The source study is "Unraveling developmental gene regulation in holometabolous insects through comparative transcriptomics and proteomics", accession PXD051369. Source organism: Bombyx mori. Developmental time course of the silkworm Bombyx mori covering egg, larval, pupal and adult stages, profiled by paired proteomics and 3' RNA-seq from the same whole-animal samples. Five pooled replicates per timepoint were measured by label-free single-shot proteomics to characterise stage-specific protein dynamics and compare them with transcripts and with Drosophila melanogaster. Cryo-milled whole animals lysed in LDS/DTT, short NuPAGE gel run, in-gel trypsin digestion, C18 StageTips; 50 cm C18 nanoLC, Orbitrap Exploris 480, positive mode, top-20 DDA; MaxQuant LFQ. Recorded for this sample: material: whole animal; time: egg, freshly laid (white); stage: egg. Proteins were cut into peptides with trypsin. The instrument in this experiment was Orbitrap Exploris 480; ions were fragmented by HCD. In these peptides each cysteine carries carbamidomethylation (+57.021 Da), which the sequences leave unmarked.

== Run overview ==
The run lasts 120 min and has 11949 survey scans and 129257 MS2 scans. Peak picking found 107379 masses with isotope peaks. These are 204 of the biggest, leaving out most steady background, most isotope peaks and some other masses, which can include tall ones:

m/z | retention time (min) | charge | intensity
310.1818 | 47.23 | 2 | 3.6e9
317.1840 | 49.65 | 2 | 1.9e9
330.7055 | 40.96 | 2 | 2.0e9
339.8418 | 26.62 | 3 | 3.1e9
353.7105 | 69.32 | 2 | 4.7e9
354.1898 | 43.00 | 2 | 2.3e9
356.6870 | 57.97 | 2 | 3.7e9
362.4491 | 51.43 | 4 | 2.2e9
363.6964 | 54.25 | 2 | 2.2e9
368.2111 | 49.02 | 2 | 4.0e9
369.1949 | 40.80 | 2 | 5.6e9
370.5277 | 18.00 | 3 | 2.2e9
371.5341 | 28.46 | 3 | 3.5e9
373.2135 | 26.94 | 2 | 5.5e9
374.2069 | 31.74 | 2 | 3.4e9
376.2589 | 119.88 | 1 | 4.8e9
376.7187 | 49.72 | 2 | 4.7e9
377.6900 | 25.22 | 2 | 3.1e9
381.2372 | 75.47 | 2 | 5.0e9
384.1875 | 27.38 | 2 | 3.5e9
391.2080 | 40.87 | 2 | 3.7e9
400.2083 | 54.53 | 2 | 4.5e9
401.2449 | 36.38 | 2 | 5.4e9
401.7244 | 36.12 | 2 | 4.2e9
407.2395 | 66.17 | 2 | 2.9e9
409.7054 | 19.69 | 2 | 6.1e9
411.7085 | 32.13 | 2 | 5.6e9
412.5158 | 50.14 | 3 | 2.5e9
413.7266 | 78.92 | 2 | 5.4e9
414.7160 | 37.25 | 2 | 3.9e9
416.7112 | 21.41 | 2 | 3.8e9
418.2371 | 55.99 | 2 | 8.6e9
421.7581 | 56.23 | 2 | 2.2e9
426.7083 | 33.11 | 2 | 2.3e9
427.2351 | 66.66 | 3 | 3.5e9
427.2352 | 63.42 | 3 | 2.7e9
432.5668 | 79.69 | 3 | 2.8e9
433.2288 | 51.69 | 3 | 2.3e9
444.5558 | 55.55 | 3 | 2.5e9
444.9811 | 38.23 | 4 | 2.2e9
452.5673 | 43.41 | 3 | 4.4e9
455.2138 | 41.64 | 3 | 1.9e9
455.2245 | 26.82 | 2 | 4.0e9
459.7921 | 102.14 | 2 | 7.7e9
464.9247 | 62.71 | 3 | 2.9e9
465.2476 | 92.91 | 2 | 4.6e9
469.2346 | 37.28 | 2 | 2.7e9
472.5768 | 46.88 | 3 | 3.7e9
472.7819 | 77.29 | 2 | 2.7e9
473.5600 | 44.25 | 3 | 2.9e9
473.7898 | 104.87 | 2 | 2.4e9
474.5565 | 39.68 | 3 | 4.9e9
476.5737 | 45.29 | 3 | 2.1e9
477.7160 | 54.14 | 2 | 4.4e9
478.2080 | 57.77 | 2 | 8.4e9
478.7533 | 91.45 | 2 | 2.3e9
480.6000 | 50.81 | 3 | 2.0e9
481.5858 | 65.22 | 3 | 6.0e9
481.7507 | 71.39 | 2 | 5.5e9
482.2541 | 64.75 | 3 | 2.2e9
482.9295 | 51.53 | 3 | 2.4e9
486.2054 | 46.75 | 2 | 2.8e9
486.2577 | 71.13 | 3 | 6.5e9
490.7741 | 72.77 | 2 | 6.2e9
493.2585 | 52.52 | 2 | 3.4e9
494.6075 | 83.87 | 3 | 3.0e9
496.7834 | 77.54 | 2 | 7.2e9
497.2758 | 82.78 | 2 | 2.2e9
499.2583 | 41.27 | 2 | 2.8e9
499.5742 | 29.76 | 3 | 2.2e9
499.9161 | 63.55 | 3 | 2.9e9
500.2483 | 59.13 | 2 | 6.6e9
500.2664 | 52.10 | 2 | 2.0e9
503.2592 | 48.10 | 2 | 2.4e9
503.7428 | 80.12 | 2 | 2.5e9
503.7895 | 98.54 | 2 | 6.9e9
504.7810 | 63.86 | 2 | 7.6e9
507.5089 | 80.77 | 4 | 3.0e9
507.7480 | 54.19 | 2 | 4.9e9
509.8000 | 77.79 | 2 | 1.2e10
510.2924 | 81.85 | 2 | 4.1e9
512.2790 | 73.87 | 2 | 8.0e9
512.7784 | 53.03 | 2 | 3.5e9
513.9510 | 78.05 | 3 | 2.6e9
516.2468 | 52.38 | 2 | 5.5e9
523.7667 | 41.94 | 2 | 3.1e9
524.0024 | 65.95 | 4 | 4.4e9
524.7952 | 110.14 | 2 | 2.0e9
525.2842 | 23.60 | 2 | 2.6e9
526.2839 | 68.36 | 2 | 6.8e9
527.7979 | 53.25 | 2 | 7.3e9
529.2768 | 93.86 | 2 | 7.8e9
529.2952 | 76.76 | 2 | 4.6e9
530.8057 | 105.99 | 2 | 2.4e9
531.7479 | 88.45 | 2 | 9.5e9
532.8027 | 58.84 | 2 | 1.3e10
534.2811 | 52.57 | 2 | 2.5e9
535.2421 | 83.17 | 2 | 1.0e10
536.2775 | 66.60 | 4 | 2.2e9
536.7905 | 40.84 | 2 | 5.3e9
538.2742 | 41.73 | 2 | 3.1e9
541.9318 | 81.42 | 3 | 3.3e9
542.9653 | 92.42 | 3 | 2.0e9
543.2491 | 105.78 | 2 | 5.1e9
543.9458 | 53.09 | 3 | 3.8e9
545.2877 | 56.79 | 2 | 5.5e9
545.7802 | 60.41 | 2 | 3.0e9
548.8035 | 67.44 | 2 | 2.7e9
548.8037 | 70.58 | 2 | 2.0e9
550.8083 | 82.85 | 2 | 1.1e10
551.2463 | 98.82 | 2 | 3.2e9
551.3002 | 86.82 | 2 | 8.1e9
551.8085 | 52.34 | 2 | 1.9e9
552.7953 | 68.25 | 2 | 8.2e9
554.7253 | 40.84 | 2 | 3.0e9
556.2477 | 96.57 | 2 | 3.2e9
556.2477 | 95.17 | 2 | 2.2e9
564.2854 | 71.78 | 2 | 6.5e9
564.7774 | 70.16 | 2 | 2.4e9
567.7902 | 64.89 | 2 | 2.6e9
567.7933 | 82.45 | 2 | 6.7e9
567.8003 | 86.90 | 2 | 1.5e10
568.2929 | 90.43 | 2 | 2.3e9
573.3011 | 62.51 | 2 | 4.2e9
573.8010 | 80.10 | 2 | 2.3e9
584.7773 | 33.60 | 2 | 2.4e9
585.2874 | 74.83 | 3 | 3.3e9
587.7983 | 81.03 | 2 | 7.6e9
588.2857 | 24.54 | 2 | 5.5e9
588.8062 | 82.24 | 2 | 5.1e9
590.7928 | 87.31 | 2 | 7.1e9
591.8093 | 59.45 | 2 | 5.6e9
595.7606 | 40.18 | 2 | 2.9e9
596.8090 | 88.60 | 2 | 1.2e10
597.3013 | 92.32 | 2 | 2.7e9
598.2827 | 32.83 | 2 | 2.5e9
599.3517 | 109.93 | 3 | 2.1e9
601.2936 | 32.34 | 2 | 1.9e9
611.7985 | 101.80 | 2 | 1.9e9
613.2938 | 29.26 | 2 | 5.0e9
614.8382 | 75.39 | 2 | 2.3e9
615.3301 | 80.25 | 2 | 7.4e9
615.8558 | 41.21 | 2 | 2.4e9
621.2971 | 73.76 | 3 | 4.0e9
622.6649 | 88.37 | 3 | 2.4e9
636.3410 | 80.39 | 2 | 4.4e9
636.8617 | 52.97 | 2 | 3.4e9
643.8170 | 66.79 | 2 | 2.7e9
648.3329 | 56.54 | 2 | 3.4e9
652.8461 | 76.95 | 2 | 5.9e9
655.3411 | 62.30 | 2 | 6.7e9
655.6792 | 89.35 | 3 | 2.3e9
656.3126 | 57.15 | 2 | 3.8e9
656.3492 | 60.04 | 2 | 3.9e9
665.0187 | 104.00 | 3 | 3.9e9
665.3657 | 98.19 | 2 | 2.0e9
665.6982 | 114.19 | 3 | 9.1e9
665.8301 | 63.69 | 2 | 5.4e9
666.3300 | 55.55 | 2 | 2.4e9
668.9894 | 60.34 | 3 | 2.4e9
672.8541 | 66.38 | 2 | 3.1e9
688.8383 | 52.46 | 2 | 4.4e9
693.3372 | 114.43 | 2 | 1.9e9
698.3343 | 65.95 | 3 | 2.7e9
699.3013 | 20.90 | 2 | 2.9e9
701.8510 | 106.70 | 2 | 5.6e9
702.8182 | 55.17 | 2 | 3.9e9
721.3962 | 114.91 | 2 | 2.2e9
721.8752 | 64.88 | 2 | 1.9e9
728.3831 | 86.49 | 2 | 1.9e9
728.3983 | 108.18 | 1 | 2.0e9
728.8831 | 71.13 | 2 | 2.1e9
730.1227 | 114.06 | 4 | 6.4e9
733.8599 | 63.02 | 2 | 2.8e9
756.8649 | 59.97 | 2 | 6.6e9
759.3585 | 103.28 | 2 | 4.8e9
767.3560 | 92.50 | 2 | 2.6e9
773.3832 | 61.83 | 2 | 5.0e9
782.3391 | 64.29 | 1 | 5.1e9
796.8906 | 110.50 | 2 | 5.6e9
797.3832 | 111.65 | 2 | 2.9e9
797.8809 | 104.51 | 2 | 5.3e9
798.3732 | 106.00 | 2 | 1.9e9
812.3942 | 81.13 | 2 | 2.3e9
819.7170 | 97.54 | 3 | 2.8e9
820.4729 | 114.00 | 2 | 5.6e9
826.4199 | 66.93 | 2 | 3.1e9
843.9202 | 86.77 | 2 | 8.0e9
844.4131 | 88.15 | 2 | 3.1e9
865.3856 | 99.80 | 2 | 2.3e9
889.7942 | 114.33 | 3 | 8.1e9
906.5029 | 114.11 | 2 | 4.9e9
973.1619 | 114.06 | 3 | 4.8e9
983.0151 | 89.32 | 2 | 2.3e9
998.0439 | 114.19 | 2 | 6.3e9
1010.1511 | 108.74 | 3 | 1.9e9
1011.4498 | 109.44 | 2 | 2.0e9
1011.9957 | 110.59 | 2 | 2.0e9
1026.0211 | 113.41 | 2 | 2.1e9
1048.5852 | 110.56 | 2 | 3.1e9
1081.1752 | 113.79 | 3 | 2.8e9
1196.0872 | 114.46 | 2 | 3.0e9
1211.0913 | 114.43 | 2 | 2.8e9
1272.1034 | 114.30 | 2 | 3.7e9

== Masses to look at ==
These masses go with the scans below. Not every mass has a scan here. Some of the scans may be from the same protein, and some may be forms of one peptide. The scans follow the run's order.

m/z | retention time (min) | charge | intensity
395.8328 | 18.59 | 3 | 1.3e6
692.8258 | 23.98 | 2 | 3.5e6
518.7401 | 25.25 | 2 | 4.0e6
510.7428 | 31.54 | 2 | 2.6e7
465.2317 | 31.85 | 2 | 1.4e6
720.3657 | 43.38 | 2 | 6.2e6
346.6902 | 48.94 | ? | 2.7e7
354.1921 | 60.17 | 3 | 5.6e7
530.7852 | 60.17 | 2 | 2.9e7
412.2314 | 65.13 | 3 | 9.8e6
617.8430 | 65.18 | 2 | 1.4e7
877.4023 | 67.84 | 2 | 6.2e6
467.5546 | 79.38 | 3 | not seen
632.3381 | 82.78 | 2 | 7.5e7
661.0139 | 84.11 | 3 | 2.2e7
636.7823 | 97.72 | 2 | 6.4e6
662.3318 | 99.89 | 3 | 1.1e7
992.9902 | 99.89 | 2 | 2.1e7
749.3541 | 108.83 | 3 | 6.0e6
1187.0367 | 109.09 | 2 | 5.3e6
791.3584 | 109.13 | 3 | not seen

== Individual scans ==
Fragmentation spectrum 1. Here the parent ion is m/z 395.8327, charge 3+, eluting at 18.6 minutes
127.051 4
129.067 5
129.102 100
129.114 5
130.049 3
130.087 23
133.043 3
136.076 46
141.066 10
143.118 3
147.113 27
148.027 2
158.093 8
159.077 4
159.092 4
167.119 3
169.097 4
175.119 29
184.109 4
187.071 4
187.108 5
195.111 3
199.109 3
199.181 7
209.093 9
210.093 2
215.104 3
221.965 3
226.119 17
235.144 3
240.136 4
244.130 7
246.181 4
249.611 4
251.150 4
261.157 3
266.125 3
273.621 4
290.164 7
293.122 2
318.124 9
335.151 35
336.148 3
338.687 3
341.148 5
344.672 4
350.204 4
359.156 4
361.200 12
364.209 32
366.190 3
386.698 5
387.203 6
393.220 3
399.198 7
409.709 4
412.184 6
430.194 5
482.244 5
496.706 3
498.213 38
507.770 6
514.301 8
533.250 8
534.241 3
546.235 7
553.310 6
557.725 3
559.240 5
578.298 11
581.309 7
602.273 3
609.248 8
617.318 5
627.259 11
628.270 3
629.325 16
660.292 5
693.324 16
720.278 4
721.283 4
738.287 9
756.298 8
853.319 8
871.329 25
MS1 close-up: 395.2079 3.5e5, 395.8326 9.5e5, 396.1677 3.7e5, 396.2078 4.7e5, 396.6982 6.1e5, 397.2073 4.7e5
Proposed sequence: ADKDEEYCR - confident
Protein: Proteasomal ubiquitin receptor ADRM1 homolog (A0A8R2QSL1)
Identified fragments: 136.076 -> imm(Y) | 498.213 -> y3 | 335.151 -> y2 | 175.119 -> y1 | 871.329 -> y6 | 627.259 -> y4 | 738.287 -> y5-H2O | 318.124 -> y2-NH3 | 609.248 -> y4-H2O | 158.093 -> y1-NH3 | 853.319 -> y6-H2O | 756.298 -> y5 | 412.184 -> b4-H2O | 559.240 -> b5 | 129.114 -> imm(R) | 430.194 -> b4 | 359.156 -> internal DKD | 187.071 -> b2 | 159.077 -> a2 | 249.611 -> y3++ | 133.043 -> imm(C(cam)) | 557.725 -> y8++

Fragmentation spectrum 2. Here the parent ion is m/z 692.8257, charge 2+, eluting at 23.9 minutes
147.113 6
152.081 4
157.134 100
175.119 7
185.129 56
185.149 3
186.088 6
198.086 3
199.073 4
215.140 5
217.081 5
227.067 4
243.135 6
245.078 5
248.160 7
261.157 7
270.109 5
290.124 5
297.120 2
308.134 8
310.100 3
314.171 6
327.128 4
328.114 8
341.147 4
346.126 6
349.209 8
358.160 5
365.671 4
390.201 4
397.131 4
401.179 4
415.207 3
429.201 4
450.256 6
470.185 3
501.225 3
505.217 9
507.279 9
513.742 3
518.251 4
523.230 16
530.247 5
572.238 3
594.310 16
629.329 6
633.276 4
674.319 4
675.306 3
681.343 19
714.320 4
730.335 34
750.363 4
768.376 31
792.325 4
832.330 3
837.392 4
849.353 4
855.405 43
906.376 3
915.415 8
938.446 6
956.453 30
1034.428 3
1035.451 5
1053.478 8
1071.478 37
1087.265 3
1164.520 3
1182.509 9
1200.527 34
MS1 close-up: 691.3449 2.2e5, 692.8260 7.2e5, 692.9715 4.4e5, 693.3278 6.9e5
Proposed sequence: ALEDTSSSSGTTTK - confident
Protein: Proteasomal ubiquitin receptor ADRM1 homolog (A0A8R2QSL1)
Identified fragments: 157.134 -> a2 | 185.129 -> b2 | 855.405 -> y9 | 1071.478 -> y11 | 1200.527 -> y12 | 768.376 -> y8 | 956.453 -> y10 | 681.343 -> y7 | 594.310 -> y6 | 1182.509 -> y12-H2O | 507.279 -> y5 | 1053.478 -> y11-H2O | 328.114 -> internal EDT-H2O | 349.209 -> y3 | 248.160 -> y2 | 243.135 -> internal LE | 450.256 -> y4 | 346.126 -> internal EDT | 147.113 -> y1 | 314.171 -> b3 | 938.446 -> y10-H2O | 358.160 -> internal LED | 215.140 -> internal LE-CO | 245.078 -> internal ED | 217.081 -> internal DT | 530.247 -> b5 | 837.392 -> y9-H2O | 227.067 -> internal ED-H2O | 750.363 -> y8-H2O | 429.201 -> b4 | 199.073 -> internal DT-H2O

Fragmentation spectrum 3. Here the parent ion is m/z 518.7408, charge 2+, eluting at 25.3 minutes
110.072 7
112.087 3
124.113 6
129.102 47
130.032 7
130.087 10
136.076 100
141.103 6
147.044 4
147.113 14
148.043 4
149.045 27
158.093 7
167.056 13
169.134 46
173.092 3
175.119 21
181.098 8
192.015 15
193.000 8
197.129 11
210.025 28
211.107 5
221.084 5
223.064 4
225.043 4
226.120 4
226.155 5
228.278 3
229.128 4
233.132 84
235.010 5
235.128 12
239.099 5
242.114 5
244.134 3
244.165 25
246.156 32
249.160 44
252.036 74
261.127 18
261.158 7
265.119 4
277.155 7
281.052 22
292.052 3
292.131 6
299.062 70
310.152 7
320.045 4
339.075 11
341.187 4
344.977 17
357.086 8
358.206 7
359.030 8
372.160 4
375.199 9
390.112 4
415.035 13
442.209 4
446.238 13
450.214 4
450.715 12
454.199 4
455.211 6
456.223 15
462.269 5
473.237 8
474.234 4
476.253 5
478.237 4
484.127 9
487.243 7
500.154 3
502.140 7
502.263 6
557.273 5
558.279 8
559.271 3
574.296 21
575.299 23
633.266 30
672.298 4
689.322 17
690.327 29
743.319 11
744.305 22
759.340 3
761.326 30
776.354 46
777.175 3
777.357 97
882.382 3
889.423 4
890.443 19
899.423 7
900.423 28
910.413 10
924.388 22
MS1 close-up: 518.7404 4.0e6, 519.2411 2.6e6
Proposed sequence: M[Oxidation]LSDQAEAR - confident
Protein: Ribosomal protein L19 (RpL19, Q5UAR9)
Identified fragments: 233.132 -> a2 | 776.354 -> y7 | 246.156 -> y2 | 574.296 -> y5 | 175.119 -> y1 | 261.127 -> b2 | 689.322 -> y6 | 446.238 -> y4 | 197.129 -> b2-CH4SO | 375.199 -> y3 | 158.093 -> y1-NH3 | 557.273 -> y5-NH3 | 229.128 -> y2-NH3 | 672.298 -> y6-NH3 | 112.087 -> imm(R-NH3)

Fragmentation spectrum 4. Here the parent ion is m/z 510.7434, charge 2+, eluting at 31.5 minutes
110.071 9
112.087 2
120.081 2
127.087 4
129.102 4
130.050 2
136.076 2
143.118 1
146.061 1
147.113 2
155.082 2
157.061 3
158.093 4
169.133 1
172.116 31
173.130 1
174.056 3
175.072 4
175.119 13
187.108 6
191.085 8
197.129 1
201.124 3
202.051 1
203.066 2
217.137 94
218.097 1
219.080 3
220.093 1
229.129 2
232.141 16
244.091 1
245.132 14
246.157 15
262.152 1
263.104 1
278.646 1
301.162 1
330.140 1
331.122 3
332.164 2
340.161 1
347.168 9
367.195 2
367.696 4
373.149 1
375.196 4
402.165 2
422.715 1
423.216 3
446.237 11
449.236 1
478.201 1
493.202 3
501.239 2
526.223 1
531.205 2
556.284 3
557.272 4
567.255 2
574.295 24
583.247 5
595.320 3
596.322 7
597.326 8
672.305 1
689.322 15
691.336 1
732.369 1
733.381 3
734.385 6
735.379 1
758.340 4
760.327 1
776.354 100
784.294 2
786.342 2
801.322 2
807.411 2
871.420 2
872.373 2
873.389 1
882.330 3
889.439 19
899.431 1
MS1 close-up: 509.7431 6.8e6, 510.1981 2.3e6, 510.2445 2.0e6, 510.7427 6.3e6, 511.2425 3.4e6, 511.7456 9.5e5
Against scan 3, this peptide measures about 15.99 Da lighter. The peaks in common include that scan's y1, y2, y3, y4, y5, y6 and y7. Moved by the same mass: that scan's b2 to 245.132.
Proposed sequence: MLSDQAEAR - confident
Protein: Ribosomal protein L19 (RpL19, Q5UAR9)
Identified fragments: 776.354 -> y7 | 217.137 -> a2 | 574.295 -> y5 | 889.439 -> y8 | 689.322 -> y6 | 246.157 -> y2 | 245.132 -> b2 | 175.119 -> y1 | 446.237 -> y4 | 557.272 -> y5-NH3 | 375.196 -> y3 | 158.093 -> y1-NH3 | 758.340 -> y7-H2O | 175.072 -> internal SD-CO | 556.284 -> y5-H2O | 201.124 -> internal LS | 331.122 -> internal SDQ | 871.420 -> y8-H2O | 402.165 -> internal SDQA | 229.129 -> y2-NH3 | 112.087 -> imm(R-NH3) | 332.164 -> b3 | 203.066 -> internal SD | 278.646 -> y5-H2O++ | 173.130 -> internal LS-CO | 244.091 -> internal DQ

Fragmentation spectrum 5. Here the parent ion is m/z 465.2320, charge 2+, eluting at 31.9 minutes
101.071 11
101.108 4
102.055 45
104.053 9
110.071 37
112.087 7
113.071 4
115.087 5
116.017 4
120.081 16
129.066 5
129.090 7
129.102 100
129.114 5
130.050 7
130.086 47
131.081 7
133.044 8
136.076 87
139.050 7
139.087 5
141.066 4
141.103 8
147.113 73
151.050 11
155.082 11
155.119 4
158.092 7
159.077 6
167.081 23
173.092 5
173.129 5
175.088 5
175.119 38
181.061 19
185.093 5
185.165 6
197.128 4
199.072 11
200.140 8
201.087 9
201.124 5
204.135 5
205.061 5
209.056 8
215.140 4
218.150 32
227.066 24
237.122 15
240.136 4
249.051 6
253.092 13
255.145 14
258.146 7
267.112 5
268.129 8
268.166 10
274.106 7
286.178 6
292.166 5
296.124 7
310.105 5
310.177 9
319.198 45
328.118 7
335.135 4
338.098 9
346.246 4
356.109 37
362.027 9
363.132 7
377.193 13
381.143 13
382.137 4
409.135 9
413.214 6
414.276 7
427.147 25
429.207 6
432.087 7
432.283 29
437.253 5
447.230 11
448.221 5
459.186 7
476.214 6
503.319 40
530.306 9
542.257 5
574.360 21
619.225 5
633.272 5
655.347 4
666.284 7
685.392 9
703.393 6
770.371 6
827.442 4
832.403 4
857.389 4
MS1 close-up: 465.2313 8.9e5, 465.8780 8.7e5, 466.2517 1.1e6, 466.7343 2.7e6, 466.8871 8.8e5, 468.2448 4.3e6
Proposed sequence: ED[Dehydrated]EAALTAK - tentative; alternatively E[Dehydrated]DEAALTAK - doubtful
These differ only in where the modification sits.
Protein: Ribosomal protein L19 (RpL19, Q5UAR9)
Identified fragments, taking the likeliest candidate: 129.102 -> y1-H2O | 147.113 -> y1 | 130.086 -> y1-NH3 | 102.055 -> a1 | 319.198 -> y3 | 503.319 -> y5 | 356.109 -> b3 | 218.150 -> y2 | 432.283 -> y4 | 427.147 -> b4 | 227.066 -> b2 | 574.360 -> y6 | 199.072 -> a2 | 268.166 -> internal ALT-H2O | 409.135 -> b4-H2O | 685.392 -> y7-H2O | 338.098 -> b3-H2O | 200.140 -> y2-H2O | 209.056 -> b2-H2O | 414.276 -> y4-H2O | 328.118 -> a3 | 286.178 -> internal ALT | 703.393 -> y7 | 201.124 -> y2-NH3 | 101.108 -> imm(K)

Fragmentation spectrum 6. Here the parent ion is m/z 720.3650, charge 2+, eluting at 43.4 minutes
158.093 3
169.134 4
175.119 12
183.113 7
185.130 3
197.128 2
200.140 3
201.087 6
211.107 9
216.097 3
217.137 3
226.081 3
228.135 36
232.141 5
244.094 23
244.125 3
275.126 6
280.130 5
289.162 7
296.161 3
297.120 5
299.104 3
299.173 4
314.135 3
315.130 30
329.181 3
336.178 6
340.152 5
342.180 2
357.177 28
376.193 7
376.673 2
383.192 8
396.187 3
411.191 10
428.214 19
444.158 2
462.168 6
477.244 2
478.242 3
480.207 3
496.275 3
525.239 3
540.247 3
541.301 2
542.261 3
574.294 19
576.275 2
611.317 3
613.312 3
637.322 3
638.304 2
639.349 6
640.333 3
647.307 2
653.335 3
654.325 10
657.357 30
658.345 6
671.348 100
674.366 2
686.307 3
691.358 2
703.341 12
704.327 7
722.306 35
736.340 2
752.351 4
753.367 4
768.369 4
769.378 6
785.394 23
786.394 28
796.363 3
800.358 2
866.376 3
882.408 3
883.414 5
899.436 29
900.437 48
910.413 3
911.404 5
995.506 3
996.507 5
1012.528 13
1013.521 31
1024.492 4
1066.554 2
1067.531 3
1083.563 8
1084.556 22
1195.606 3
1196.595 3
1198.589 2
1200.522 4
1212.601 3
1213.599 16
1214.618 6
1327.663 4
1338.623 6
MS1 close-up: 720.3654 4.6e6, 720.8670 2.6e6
Proposed sequence: INEALNNPPTSGGR - confident
Protein: Proteasomal ubiquitin receptor ADRM1 homolog (A0A8R2QSL1)
Identified fragments: 671.348 -> y7 | 228.135 -> b2 | 315.130 -> internal NEA | 899.436 -> y9 | 357.177 -> b3 | 785.394 -> y8 | 244.094 -> internal NE | 428.214 -> b4 | 574.294 -> y6 | 1012.528 -> y10 | 175.119 -> y1 | 654.325 -> y7-NH3 | 411.191 -> b4-NH3 | 211.107 -> b2-NH3 | 383.192 -> internal PPTS | 1083.563 -> y11 | 376.193 -> y4 | 289.162 -> y3 | 201.087 -> internal EA | 769.378 -> b7 | 336.178 -> y7++ | 340.152 -> b3-NH3 | 297.120 -> internal NEA-H2O | 232.141 -> y2 | 752.351 -> b7-NH3 | 299.173 -> internal ALN | 768.369 -> y8-NH3 | 226.081 -> internal NE-H2O | 200.140 -> a2 | 653.335 -> y7-H2O | 216.097 -> internal NE-CO | 1212.601 -> y12 | 882.408 -> y9-NH3 | 158.093 -> y1-NH3 | 185.130 -> internal AL | 329.181 -> a3 | 296.161 -> internal PPT | 342.180 -> internal LNN | 477.244 -> y5 | 541.301 -> b5

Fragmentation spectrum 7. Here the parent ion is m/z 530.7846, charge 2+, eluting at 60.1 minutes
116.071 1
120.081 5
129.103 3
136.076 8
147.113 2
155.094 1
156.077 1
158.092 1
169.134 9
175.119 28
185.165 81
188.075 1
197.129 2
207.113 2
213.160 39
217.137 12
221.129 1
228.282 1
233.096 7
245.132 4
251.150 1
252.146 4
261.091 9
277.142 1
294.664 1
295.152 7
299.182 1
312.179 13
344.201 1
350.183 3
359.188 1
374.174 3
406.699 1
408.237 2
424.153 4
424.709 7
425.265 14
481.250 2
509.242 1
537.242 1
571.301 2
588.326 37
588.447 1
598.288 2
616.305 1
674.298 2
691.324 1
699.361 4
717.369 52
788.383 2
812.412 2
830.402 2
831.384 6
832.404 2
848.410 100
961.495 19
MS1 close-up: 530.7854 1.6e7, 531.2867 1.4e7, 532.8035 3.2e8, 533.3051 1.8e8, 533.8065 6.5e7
Proposed sequence: VLMEYIHR - confident
Protein: Ribosomal protein L19 (RpL19, Q5UAR9)
Identified fragments: 848.410 -> y6 | 185.165 -> a2 | 717.369 -> y5 | 213.160 -> b2 | 588.326 -> y4 | 175.119 -> y1 | 961.495 -> y7 | 425.265 -> y3 | 312.179 -> y2 | 217.137 -> internal LM-CO | 261.091 -> internal ME | 136.076 -> imm(Y) | 295.152 -> y2-NH3 | 233.096 -> internal ME-CO | 424.709 -> y6++ | 831.384 -> y6-NH3 | 424.153 -> internal MEY | 699.361 -> y5-H2O | 245.132 -> internal LM | 350.183 -> y5-H2O++ | 374.174 -> internal LME | 481.250 -> y7++ | 408.237 -> y3-NH3 | 571.301 -> y4-NH3 | 830.402 -> y6-H2O | 158.092 -> y1-NH3 | 294.664 -> y4++ | 344.201 -> b3 | 359.188 -> y5++ | 537.242 -> internal LMEY | 251.150 -> internal IH

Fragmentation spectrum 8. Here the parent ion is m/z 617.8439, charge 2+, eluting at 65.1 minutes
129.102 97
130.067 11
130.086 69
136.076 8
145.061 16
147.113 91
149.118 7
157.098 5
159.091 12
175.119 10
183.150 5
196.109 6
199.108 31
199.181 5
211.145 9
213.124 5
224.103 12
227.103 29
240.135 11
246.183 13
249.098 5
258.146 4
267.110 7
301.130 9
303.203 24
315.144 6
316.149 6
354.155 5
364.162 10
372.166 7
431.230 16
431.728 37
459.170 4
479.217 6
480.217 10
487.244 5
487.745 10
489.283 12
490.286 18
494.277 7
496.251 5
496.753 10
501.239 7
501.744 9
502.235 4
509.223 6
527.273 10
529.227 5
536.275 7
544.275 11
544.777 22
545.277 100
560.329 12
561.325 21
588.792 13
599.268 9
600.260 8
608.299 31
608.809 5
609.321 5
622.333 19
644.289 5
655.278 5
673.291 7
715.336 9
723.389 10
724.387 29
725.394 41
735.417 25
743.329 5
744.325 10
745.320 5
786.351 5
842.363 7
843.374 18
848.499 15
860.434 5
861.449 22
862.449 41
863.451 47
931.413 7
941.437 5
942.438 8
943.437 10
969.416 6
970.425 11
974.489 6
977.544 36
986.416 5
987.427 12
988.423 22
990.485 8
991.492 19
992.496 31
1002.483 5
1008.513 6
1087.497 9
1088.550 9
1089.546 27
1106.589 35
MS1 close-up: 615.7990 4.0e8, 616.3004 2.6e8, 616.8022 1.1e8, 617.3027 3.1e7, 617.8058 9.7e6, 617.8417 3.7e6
Proposed sequence: KEELLQTFAR - confident
Protein: Ribosomal protein L19 (RpL19, Q5UAR9)
Identified fragments: 977.544 -> y8 | 1106.589 -> y9 | 724.387 -> b6-NH3 | 735.417 -> y6 | 622.333 -> y5 | 848.499 -> y7 | 240.135 -> b2-H2O | 175.119 -> y1 | 494.277 -> y4 | 258.146 -> b2

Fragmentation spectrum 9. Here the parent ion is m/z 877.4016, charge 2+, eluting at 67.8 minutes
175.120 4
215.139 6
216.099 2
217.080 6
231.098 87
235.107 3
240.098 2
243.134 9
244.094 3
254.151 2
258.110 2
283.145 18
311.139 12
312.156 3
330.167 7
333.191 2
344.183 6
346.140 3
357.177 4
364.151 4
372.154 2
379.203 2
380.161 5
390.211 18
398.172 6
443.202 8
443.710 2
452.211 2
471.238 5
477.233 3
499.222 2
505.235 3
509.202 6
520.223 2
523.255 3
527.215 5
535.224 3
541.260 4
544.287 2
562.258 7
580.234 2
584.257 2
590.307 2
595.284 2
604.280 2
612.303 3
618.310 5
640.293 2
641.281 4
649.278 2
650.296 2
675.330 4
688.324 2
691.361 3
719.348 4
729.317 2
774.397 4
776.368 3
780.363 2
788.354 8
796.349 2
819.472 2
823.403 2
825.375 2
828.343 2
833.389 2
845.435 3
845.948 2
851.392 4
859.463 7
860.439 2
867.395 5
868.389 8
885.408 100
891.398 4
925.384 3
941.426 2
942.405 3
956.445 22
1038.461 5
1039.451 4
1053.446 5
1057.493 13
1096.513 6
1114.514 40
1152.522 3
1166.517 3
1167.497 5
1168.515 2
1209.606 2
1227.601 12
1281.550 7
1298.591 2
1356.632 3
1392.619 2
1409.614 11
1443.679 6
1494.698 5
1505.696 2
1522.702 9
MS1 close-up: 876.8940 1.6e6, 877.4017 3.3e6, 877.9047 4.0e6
Proposed sequence: YFSELGTAPPEGN[Deamidated]GASR - confident
Protein: Proteasomal ubiquitin receptor ADRM1 homolog (A0A8R2QSL1)
Identified fragments: 885.408 -> y9 | 1114.514 -> y12 | 956.445 -> y10 | 390.211 -> y4 | 283.145 -> a2 | 1057.493 -> y11 | 1227.601 -> y13 | 311.139 -> b2 | 243.134 -> internal EL | 788.354 -> y8 | 330.167 -> internal SEL | 562.258 -> y6 | 1096.513 -> y12-H2O | 1443.679 -> y15 | 217.080 -> internal SE | 215.139 -> internal EL-CO | 509.202 -> b4-H2O | 398.172 -> b3 | 867.395 -> y9-H2O | 380.161 -> b3-H2O | 527.215 -> b4 | 175.120 -> y1 | 851.392 -> b8-H2O | 364.151 -> internal FSE | 235.107 -> internal FS | 505.235 -> y5 | 477.233 -> internal FSEL | 612.303 -> a5 | 346.140 -> internal FSE-H2O | 244.094 -> internal N[Deamidated]GA | 312.156 -> internal SEL-H2O | 1356.632 -> y14 | 780.363 -> b7-H2O | 216.099 -> internal GAS | 499.222 -> a4 | 640.293 -> b5 | 333.191 -> y3

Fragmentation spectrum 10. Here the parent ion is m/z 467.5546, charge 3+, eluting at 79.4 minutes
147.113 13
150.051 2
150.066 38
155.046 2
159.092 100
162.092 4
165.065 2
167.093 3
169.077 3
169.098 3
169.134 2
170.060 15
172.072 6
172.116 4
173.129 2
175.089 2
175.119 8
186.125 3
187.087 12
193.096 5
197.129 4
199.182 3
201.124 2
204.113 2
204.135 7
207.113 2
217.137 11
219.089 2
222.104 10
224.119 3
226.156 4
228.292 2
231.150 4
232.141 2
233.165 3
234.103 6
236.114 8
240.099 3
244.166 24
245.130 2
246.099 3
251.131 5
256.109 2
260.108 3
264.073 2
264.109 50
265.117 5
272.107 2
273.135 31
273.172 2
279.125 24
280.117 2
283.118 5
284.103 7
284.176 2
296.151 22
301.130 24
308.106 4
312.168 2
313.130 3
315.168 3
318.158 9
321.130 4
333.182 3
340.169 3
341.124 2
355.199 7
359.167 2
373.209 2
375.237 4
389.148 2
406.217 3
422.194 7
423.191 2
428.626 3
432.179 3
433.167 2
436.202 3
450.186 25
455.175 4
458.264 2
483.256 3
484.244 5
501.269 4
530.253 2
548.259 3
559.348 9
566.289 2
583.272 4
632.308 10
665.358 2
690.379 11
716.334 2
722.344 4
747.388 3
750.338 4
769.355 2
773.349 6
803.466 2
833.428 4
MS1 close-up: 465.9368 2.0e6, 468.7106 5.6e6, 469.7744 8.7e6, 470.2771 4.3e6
Proposed sequence: KCFFWMQEPK - confident
Protein: Proteasomal ubiquitin receptor ADRM1 homolog (A0A8R2QSL1)
Identified fragments: 159.092 -> imm(W) | 244.166 -> y2 | 147.113 -> y1 | 632.308 -> y5 | 355.199 -> y3-H2O | 484.244 -> y4-NH3 | 501.269 -> y4 | 583.272 -> b4 | 455.175 -> internal CFF | 226.156 -> y2-H2O | 483.256 -> y4-H2O | 436.202 -> b3 | 769.355 -> b5 | 272.107 -> b2-NH3 | 373.209 -> y3 | 389.148 -> internal MQE

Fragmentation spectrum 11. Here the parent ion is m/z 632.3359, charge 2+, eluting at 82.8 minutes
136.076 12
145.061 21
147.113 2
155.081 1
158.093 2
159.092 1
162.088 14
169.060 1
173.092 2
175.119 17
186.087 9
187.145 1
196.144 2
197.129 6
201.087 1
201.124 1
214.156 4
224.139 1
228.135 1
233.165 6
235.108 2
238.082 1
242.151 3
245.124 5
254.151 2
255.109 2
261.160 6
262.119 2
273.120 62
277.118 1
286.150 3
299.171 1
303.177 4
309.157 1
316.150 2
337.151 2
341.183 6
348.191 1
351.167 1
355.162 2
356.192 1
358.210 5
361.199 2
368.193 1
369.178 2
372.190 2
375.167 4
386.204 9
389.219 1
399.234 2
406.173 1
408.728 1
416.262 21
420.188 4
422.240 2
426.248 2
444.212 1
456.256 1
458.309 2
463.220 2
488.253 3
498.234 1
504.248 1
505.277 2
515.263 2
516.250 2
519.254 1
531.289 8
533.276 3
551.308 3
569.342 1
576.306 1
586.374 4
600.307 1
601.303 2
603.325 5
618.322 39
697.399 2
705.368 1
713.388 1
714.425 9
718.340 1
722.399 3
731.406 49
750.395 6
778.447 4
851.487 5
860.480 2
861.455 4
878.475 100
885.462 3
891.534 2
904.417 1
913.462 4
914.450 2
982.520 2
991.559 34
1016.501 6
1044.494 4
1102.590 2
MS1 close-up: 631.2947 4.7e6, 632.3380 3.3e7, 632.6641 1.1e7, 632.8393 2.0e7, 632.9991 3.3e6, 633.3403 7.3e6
Proposed sequence: SGQIFLSDLQR - confident
Protein: Proteasomal ubiquitin receptor ADRM1 homolog (A0A8R2QSL1)
Identified fragments: 878.475 -> y7 | 273.120 -> b3 | 731.406 -> y6 | 618.322 -> y5 | 991.559 -> y8 | 416.262 -> y3 | 145.061 -> b2 | 175.119 -> y1 | 186.087 -> internal GQ | 386.204 -> b4 | 531.289 -> y4 | 233.165 -> internal IF-CO | 261.160 -> internal IF | 245.124 -> a3 | 358.210 -> a4 | 214.156 -> internal QI-CO | 861.455 -> y7-NH3 | 303.177 -> y2 | 286.150 -> y2-NH3 | 533.276 -> b5 | 242.151 -> internal QI | 551.308 -> y9-H2O++ | 158.093 -> y1-NH3 | 316.150 -> internal LSD | 515.263 -> b5-H2O | 399.234 -> y3-NH3 | 255.109 -> b3-H2O | 1102.590 -> y9-NH3 | 463.220 -> internal FLSD | 516.250 -> b5-NH3 | 369.178 -> b4-NH3 | 505.277 -> a5 | 201.124 -> internal LS | 713.388 -> y6-H2O | 299.171 -> internal GQI | 368.193 -> b4-H2O | 600.307 -> y5-H2O | 444.212 -> internal SDLQ | 348.191 -> internal FLS | 389.219 -> internal QIF

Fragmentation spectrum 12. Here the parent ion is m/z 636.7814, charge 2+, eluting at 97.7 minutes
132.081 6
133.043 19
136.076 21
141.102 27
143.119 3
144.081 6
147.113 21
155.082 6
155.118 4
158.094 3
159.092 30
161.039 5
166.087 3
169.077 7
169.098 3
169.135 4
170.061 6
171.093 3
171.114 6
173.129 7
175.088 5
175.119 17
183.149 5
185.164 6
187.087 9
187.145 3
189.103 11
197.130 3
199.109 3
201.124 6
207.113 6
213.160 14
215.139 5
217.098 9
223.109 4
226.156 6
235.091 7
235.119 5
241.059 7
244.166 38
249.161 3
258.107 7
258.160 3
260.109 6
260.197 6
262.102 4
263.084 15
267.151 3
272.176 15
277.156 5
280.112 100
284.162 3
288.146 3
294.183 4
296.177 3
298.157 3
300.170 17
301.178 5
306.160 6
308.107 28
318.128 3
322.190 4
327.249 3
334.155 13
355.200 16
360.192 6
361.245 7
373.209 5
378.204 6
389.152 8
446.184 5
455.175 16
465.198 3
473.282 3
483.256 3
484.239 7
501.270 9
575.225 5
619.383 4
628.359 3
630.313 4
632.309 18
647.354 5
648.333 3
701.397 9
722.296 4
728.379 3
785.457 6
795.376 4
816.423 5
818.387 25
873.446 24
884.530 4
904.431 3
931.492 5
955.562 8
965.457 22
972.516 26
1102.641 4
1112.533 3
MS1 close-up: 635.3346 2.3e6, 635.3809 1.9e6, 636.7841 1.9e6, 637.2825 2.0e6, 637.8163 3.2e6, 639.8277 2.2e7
Compared with scan 10, the neutral mass is about 128.09 Da lighter. Recurring here: scan 10's y1, y2, y3, y4 and y5. Shifted by that mass: scan 10's b3 to 308.107 (b2 here), b4 to 455.175 (b3 here).
Proposed sequence: CFFWMQEPK - confident
Protein: Proteasomal ubiquitin receptor ADRM1 homolog (A0A8R2QSL1)
Identified fragments: 280.112 -> a2 | 244.166 -> y2 | 159.092 -> imm(W) | 308.107 -> b2 | 818.387 -> y6 | 965.457 -> y7 | 147.113 -> y1 | 133.043 -> a1 | 632.309 -> y5 | 355.200 -> y3-H2O | 455.175 -> b3 | 501.270 -> y4 | 389.152 -> internal MQE | 484.239 -> y4-NH3 | 226.156 -> y2-H2O | 373.209 -> y3 | 446.184 -> internal WMQ | 483.256 -> y4-H2O | 1112.533 -> y8 | 465.198 -> internal FWM

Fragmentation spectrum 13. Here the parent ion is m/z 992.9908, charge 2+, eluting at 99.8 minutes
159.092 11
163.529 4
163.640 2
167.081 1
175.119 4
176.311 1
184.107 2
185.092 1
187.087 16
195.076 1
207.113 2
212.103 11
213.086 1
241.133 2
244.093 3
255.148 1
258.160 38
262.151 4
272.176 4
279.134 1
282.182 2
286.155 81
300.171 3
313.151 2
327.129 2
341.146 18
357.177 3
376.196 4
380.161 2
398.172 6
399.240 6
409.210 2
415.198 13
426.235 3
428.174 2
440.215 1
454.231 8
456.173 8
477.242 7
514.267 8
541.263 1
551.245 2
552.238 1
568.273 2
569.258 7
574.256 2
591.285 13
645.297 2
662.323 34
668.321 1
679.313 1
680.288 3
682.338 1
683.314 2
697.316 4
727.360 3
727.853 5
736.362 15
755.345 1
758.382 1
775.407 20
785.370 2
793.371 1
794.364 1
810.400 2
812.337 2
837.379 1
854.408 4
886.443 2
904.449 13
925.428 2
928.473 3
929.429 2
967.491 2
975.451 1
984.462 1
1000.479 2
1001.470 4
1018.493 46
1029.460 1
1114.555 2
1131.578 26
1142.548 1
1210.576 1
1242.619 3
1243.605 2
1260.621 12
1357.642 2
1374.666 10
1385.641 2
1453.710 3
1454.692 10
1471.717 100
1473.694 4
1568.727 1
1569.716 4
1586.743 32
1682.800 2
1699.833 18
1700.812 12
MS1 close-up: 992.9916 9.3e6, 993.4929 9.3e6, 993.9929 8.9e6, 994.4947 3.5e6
Proposed sequence: VWLDPNEINEIANTNSR - confident
Protein: Ribosomal protein L19 (RpL19, Q5UAR9)
Identified fragments: 1471.717 -> y13 | 286.155 -> b2 | 1018.493 -> y9 | 258.160 -> a2 | 662.323 -> y6 | 1586.743 -> y14 | 1131.578 -> y10 | 775.407 -> y7 | 341.146 -> internal PNE | 1699.833 -> y15 | 736.362 -> y13++ | 591.285 -> y5 | 904.449 -> y8 | 415.198 -> internal WLD | 1260.621 -> y11 | 212.103 -> internal PN | 159.092 -> imm(W) | 1454.692 -> y13-NH3 | 1374.666 -> y12 | 454.231 -> internal PNEI | 456.173 -> internal DPNE | 514.267 -> b4 | 477.242 -> y4 | 399.240 -> b3 | 727.853 -> y13-NH3++ | 272.176 -> internal WL-CO | 376.196 -> y3 | 1001.470 -> y9-NH3 | 175.119 -> y1 | 1569.716 -> y14-NH3 | 697.316 -> internal PNEINE | 854.408 -> b7 | 262.151 -> y2 | 244.093 -> internal NE | 300.171 -> internal WL | 727.360 -> y13-H2O++ | 1242.619 -> y11-H2O | 357.177 -> internal NEI | 1453.710 -> y13-H2O | 568.273 -> internal PNEIN | 645.297 -> y6-NH3 | 327.129 -> internal DPN | 1357.642 -> y12-NH3 | 886.443 -> y8-H2O | 1682.800 -> y15-NH3 | 184.107 -> internal PN-CO | 574.256 -> y5-NH3 | 1114.555 -> y10-NH3 | 967.491 -> b8 | 1000.479 -> y9-H2O | 1243.605 -> y11-NH3 | 213.086 -> internal DP | 440.215 -> internal LDPN | 758.382 -> y7-NH3 | 185.092 -> internal DP-CO | 837.379 -> b7-NH3 | 1568.727 -> y14-H2O | 1210.576 -> b10

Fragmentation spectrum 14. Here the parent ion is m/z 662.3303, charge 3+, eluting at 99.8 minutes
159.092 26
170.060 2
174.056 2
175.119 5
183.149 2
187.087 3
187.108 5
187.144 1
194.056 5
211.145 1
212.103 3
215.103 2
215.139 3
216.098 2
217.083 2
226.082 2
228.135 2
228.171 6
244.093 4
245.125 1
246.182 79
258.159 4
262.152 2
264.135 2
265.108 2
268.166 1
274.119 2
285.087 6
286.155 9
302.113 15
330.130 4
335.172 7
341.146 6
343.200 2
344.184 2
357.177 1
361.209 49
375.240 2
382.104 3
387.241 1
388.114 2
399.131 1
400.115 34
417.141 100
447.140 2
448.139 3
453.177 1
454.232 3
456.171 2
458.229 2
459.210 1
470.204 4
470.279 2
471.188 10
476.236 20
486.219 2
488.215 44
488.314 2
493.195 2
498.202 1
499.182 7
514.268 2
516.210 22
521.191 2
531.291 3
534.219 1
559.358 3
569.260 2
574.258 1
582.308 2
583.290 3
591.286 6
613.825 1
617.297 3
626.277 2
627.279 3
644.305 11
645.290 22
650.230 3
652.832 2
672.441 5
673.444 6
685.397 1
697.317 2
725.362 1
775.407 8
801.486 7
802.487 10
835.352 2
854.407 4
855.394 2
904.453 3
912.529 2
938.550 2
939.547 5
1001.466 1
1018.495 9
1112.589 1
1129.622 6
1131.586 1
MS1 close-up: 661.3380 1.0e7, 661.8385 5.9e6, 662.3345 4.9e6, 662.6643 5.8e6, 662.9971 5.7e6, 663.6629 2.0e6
The same neutral mass as scan 13, in a different charge state and at about the same time. The peaks in common include scan 13's b7, y1, y2, y5, y7, y8, y9 and y10.
Proposed sequence: VWLDPNEINEIANTNSR - confident
Protein: Ribosomal protein L19 (RpL19, Q5UAR9)
Identified fragments: 159.092 -> imm(W) | 286.155 -> b2 | 1018.495 -> y9 | 775.407 -> y7 | 591.286 -> y5 | 175.119 -> y1 | 258.159 -> a2 | 854.407 -> b7 | 904.453 -> y8 | 262.152 -> y2 | 514.268 -> b4 | 725.362 -> b6 | 1001.466 -> y9-NH3 | 245.125 -> y2-NH3 | 1131.586 -> y10 | 574.258 -> y5-NH3

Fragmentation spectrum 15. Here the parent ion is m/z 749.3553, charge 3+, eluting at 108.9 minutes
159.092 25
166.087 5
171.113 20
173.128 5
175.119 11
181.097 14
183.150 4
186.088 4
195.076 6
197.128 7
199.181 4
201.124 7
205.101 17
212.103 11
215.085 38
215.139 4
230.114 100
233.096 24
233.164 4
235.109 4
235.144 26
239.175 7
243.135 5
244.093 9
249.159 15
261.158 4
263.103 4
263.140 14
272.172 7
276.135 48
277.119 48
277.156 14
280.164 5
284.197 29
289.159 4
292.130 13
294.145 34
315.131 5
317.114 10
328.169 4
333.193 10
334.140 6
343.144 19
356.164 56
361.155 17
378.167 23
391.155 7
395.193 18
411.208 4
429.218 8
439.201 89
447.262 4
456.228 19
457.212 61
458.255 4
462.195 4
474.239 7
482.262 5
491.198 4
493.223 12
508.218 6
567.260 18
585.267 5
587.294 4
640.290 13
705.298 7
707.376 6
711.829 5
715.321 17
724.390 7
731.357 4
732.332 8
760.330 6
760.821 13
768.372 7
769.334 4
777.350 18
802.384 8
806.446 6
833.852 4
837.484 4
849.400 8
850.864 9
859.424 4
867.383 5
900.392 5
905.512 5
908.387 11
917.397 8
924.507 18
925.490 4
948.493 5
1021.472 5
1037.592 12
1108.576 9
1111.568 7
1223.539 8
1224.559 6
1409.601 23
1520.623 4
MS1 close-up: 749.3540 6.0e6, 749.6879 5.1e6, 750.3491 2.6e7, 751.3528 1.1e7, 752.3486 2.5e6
Proposed sequence: GLLYVYQGEDSLMHFCWK - confident
Protein: Proteasomal ubiquitin receptor ADRM1 homolog (A0A8R2QSL1)
Identified fragments: 284.197 -> b3 | 159.092 -> imm(W) | 1409.601 -> y11 | 171.113 -> b2 | 777.350 -> y5 | 760.821 -> y12-NH3++ | 640.290 -> y4 | 493.223 -> y3 | 908.387 -> y6 | 333.193 -> y2 | 850.864 -> y13++ | 1223.539 -> y9 | 705.298 -> y11++ | 760.330 -> y5-NH3 | 900.392 -> y14++ | 1021.472 -> y7 | 1520.623 -> y12-NH3 | 769.334 -> y12++ | 447.262 -> b4

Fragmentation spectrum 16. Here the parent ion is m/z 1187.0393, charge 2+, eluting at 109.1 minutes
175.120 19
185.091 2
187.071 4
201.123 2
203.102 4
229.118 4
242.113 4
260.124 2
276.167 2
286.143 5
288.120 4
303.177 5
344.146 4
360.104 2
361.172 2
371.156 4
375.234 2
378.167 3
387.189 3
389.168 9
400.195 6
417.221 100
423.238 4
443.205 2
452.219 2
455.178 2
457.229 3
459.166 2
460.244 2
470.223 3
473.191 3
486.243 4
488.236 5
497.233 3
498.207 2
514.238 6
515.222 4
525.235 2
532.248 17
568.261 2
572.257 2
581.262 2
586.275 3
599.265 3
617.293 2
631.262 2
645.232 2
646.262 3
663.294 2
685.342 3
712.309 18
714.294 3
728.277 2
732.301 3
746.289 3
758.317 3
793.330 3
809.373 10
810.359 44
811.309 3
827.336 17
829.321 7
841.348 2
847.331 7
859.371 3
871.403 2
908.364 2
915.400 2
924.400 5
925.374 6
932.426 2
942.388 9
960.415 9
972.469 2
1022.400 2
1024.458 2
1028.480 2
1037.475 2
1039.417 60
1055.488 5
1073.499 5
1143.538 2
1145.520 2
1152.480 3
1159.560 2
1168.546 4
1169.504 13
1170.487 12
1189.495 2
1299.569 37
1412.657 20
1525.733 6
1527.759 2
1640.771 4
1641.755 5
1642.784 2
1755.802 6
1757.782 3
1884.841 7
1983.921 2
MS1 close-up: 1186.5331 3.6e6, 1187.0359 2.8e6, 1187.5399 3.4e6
Proposed sequence: TTGEVEDDLLIFPDDCEFTR picked at isotope +1 - confident
Protein: Proteasomal ubiquitin receptor ADRM1 homolog (A0A8R2QSL1)
Identified fragments: 1039.417 -> y8 | 1299.569 -> y10 | 1412.657 -> y11 | 175.120 -> y1 | 712.309 -> y5 | 827.336 -> y6 | 389.168 -> b4 | 960.415 -> b9 | 847.331 -> b8 | 1884.841 -> y15 | 829.321 -> b8-H2O | 1525.733 -> y12 | 1755.802 -> y14 | 286.143 -> internal GEV | 1073.499 -> b10 | 488.236 -> b5 | 1055.488 -> b10-H2O | 288.120 -> internal TGE | 229.118 -> internal EV | 1640.771 -> y13 | 203.102 -> b2 | 242.113 -> b3-H2O | 371.156 -> b4-H2O | 344.146 -> internal VED | 187.071 -> internal GE | 423.238 -> y3 | 457.229 -> internal DDLL | 387.189 -> internal TGEV | 470.223 -> b5-H2O | 473.191 -> internal EVED | 714.294 -> b7-H2O | 599.265 -> b6-H2O | 732.301 -> b7 | 378.167 -> internal EFT | 1022.400 -> y8-NH3 | 460.244 -> a5 | 361.172 -> a4 | 185.091 -> b2-H2O | 360.104 -> internal EDD | 276.167 -> y2 | 201.123 -> internal EV-CO | 260.124 -> b3 | 1983.921 -> y16 | 932.426 -> a9

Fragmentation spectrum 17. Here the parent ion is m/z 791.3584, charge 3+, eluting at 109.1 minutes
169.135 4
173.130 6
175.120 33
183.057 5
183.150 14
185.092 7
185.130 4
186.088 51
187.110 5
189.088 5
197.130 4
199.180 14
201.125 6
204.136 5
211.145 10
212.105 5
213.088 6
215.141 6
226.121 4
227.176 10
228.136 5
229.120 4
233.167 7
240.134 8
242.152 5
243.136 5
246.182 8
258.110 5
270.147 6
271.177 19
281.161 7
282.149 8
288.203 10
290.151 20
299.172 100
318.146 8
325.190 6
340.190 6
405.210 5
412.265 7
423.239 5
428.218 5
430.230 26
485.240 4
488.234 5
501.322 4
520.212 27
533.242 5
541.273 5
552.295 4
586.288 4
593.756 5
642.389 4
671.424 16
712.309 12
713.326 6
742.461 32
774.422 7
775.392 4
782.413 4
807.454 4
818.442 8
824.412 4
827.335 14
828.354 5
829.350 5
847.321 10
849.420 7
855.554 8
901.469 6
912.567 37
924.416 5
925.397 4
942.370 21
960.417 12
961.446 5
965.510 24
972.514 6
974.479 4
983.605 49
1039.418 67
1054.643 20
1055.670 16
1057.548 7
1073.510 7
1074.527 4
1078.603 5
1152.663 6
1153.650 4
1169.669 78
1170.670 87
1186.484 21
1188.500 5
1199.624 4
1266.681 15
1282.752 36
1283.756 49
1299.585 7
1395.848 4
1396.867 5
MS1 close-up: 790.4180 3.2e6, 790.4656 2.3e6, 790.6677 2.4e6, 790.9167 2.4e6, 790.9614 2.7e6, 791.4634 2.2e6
Proposed sequence: TTGEVEDDLLIFPDDCEFTR - confident
Protein: Proteasomal ubiquitin receptor ADRM1 homolog (A0A8R2QSL1)
Identified fragments: 1039.418 -> y8 | 175.120 -> y1 | 520.212 -> y8++ | 1186.484 -> y9 | 942.370 -> y7 | 827.335 -> y6 | 712.309 -> y5 | 960.417 -> b9 | 847.321 -> b8 | 1299.585 -> y10 | 1073.510 -> b10 | 185.092 -> b2-H2O | 488.234 -> b5 | 423.239 -> y3 | 593.756 -> y9++
Apparently also in the isolation window: NALLNAAGIAGLNVLR (2+), giving 186.088 -> b2 | 288.203 -> y2 | 299.172 -> b3 | 671.424 -> y6 | 742.461 -> y7 | 912.567 -> y9 | 983.605 -> y10 | 1054.643 -> y11

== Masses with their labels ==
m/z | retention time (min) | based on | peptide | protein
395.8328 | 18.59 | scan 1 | ADKDEEYCR | Proteasomal ubiquitin receptor ADRM1 homolog (A0A8R2QSL1)
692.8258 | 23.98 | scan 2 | ALEDTSSSSGTTTK | Proteasomal ubiquitin receptor ADRM1 homolog (A0A8R2QSL1)
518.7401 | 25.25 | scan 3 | M[Oxidation]LSDQAEAR | RpL19
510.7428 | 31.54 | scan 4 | MLSDQAEAR | RpL19
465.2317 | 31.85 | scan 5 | ED[Dehydrated]EAALTAK (site uncertain) | RpL19
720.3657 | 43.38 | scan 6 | INEALNNPPTSGGR | Proteasomal ubiquitin receptor ADRM1 homolog (A0A8R2QSL1)
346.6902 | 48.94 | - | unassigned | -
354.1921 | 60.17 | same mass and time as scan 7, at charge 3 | VLMEYIHR | RpL19
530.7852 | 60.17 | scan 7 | VLMEYIHR | RpL19
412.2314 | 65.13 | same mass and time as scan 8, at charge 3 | KEELLQTFAR | RpL19
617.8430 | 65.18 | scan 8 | KEELLQTFAR | RpL19
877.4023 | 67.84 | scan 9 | YFSELGTAPPEGN[Deamidated]GASR | Proteasomal ubiquitin receptor ADRM1 homolog (A0A8R2QSL1)
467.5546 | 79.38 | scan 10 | KCFFWMQEPK | Proteasomal ubiquitin receptor ADRM1 homolog (A0A8R2QSL1)
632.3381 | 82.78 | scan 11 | SGQIFLSDLQR | Proteasomal ubiquitin receptor ADRM1 homolog (A0A8R2QSL1)
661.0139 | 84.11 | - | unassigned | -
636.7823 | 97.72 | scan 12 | CFFWMQEPK | Proteasomal ubiquitin receptor ADRM1 homolog (A0A8R2QSL1)
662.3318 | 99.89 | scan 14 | VWLDPNEINEIANTNSR | RpL19
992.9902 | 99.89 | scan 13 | VWLDPNEINEIANTNSR | RpL19
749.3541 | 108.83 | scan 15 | GLLYVYQGEDSLMHFCWK | Proteasomal ubiquitin receptor ADRM1 homolog (A0A8R2QSL1)
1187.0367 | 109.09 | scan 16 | TTGEVEDDLLIFPDDCEFTR picked at isotope +1 | Proteasomal ubiquitin receptor ADRM1 homolog (A0A8R2QSL1)
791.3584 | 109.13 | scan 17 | TTGEVEDDLLIFPDDCEFTR | Proteasomal ubiquitin receptor ADRM1 homolog (A0A8R2QSL1)

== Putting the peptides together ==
- Scans 1, 2, 6, 9, 10, 11, 12, 15, 16 and 17: 9 peptides of Proteasomal ubiquitin receptor ADRM1 homolog (A0A8R2QSL1). These scans cover residues 44-61, 64-83, 103-121, 123-136, 256-283 and 380-393 of its 419 residues.
- Scans 3, 4, 5, 7, 8, 13 and 14: 5 peptides of Ribosomal protein L19 (RpL19, Q5UAR9). These scans cover residues 22-38, 137-144, 154-162 and 181-199 of its 200 residues.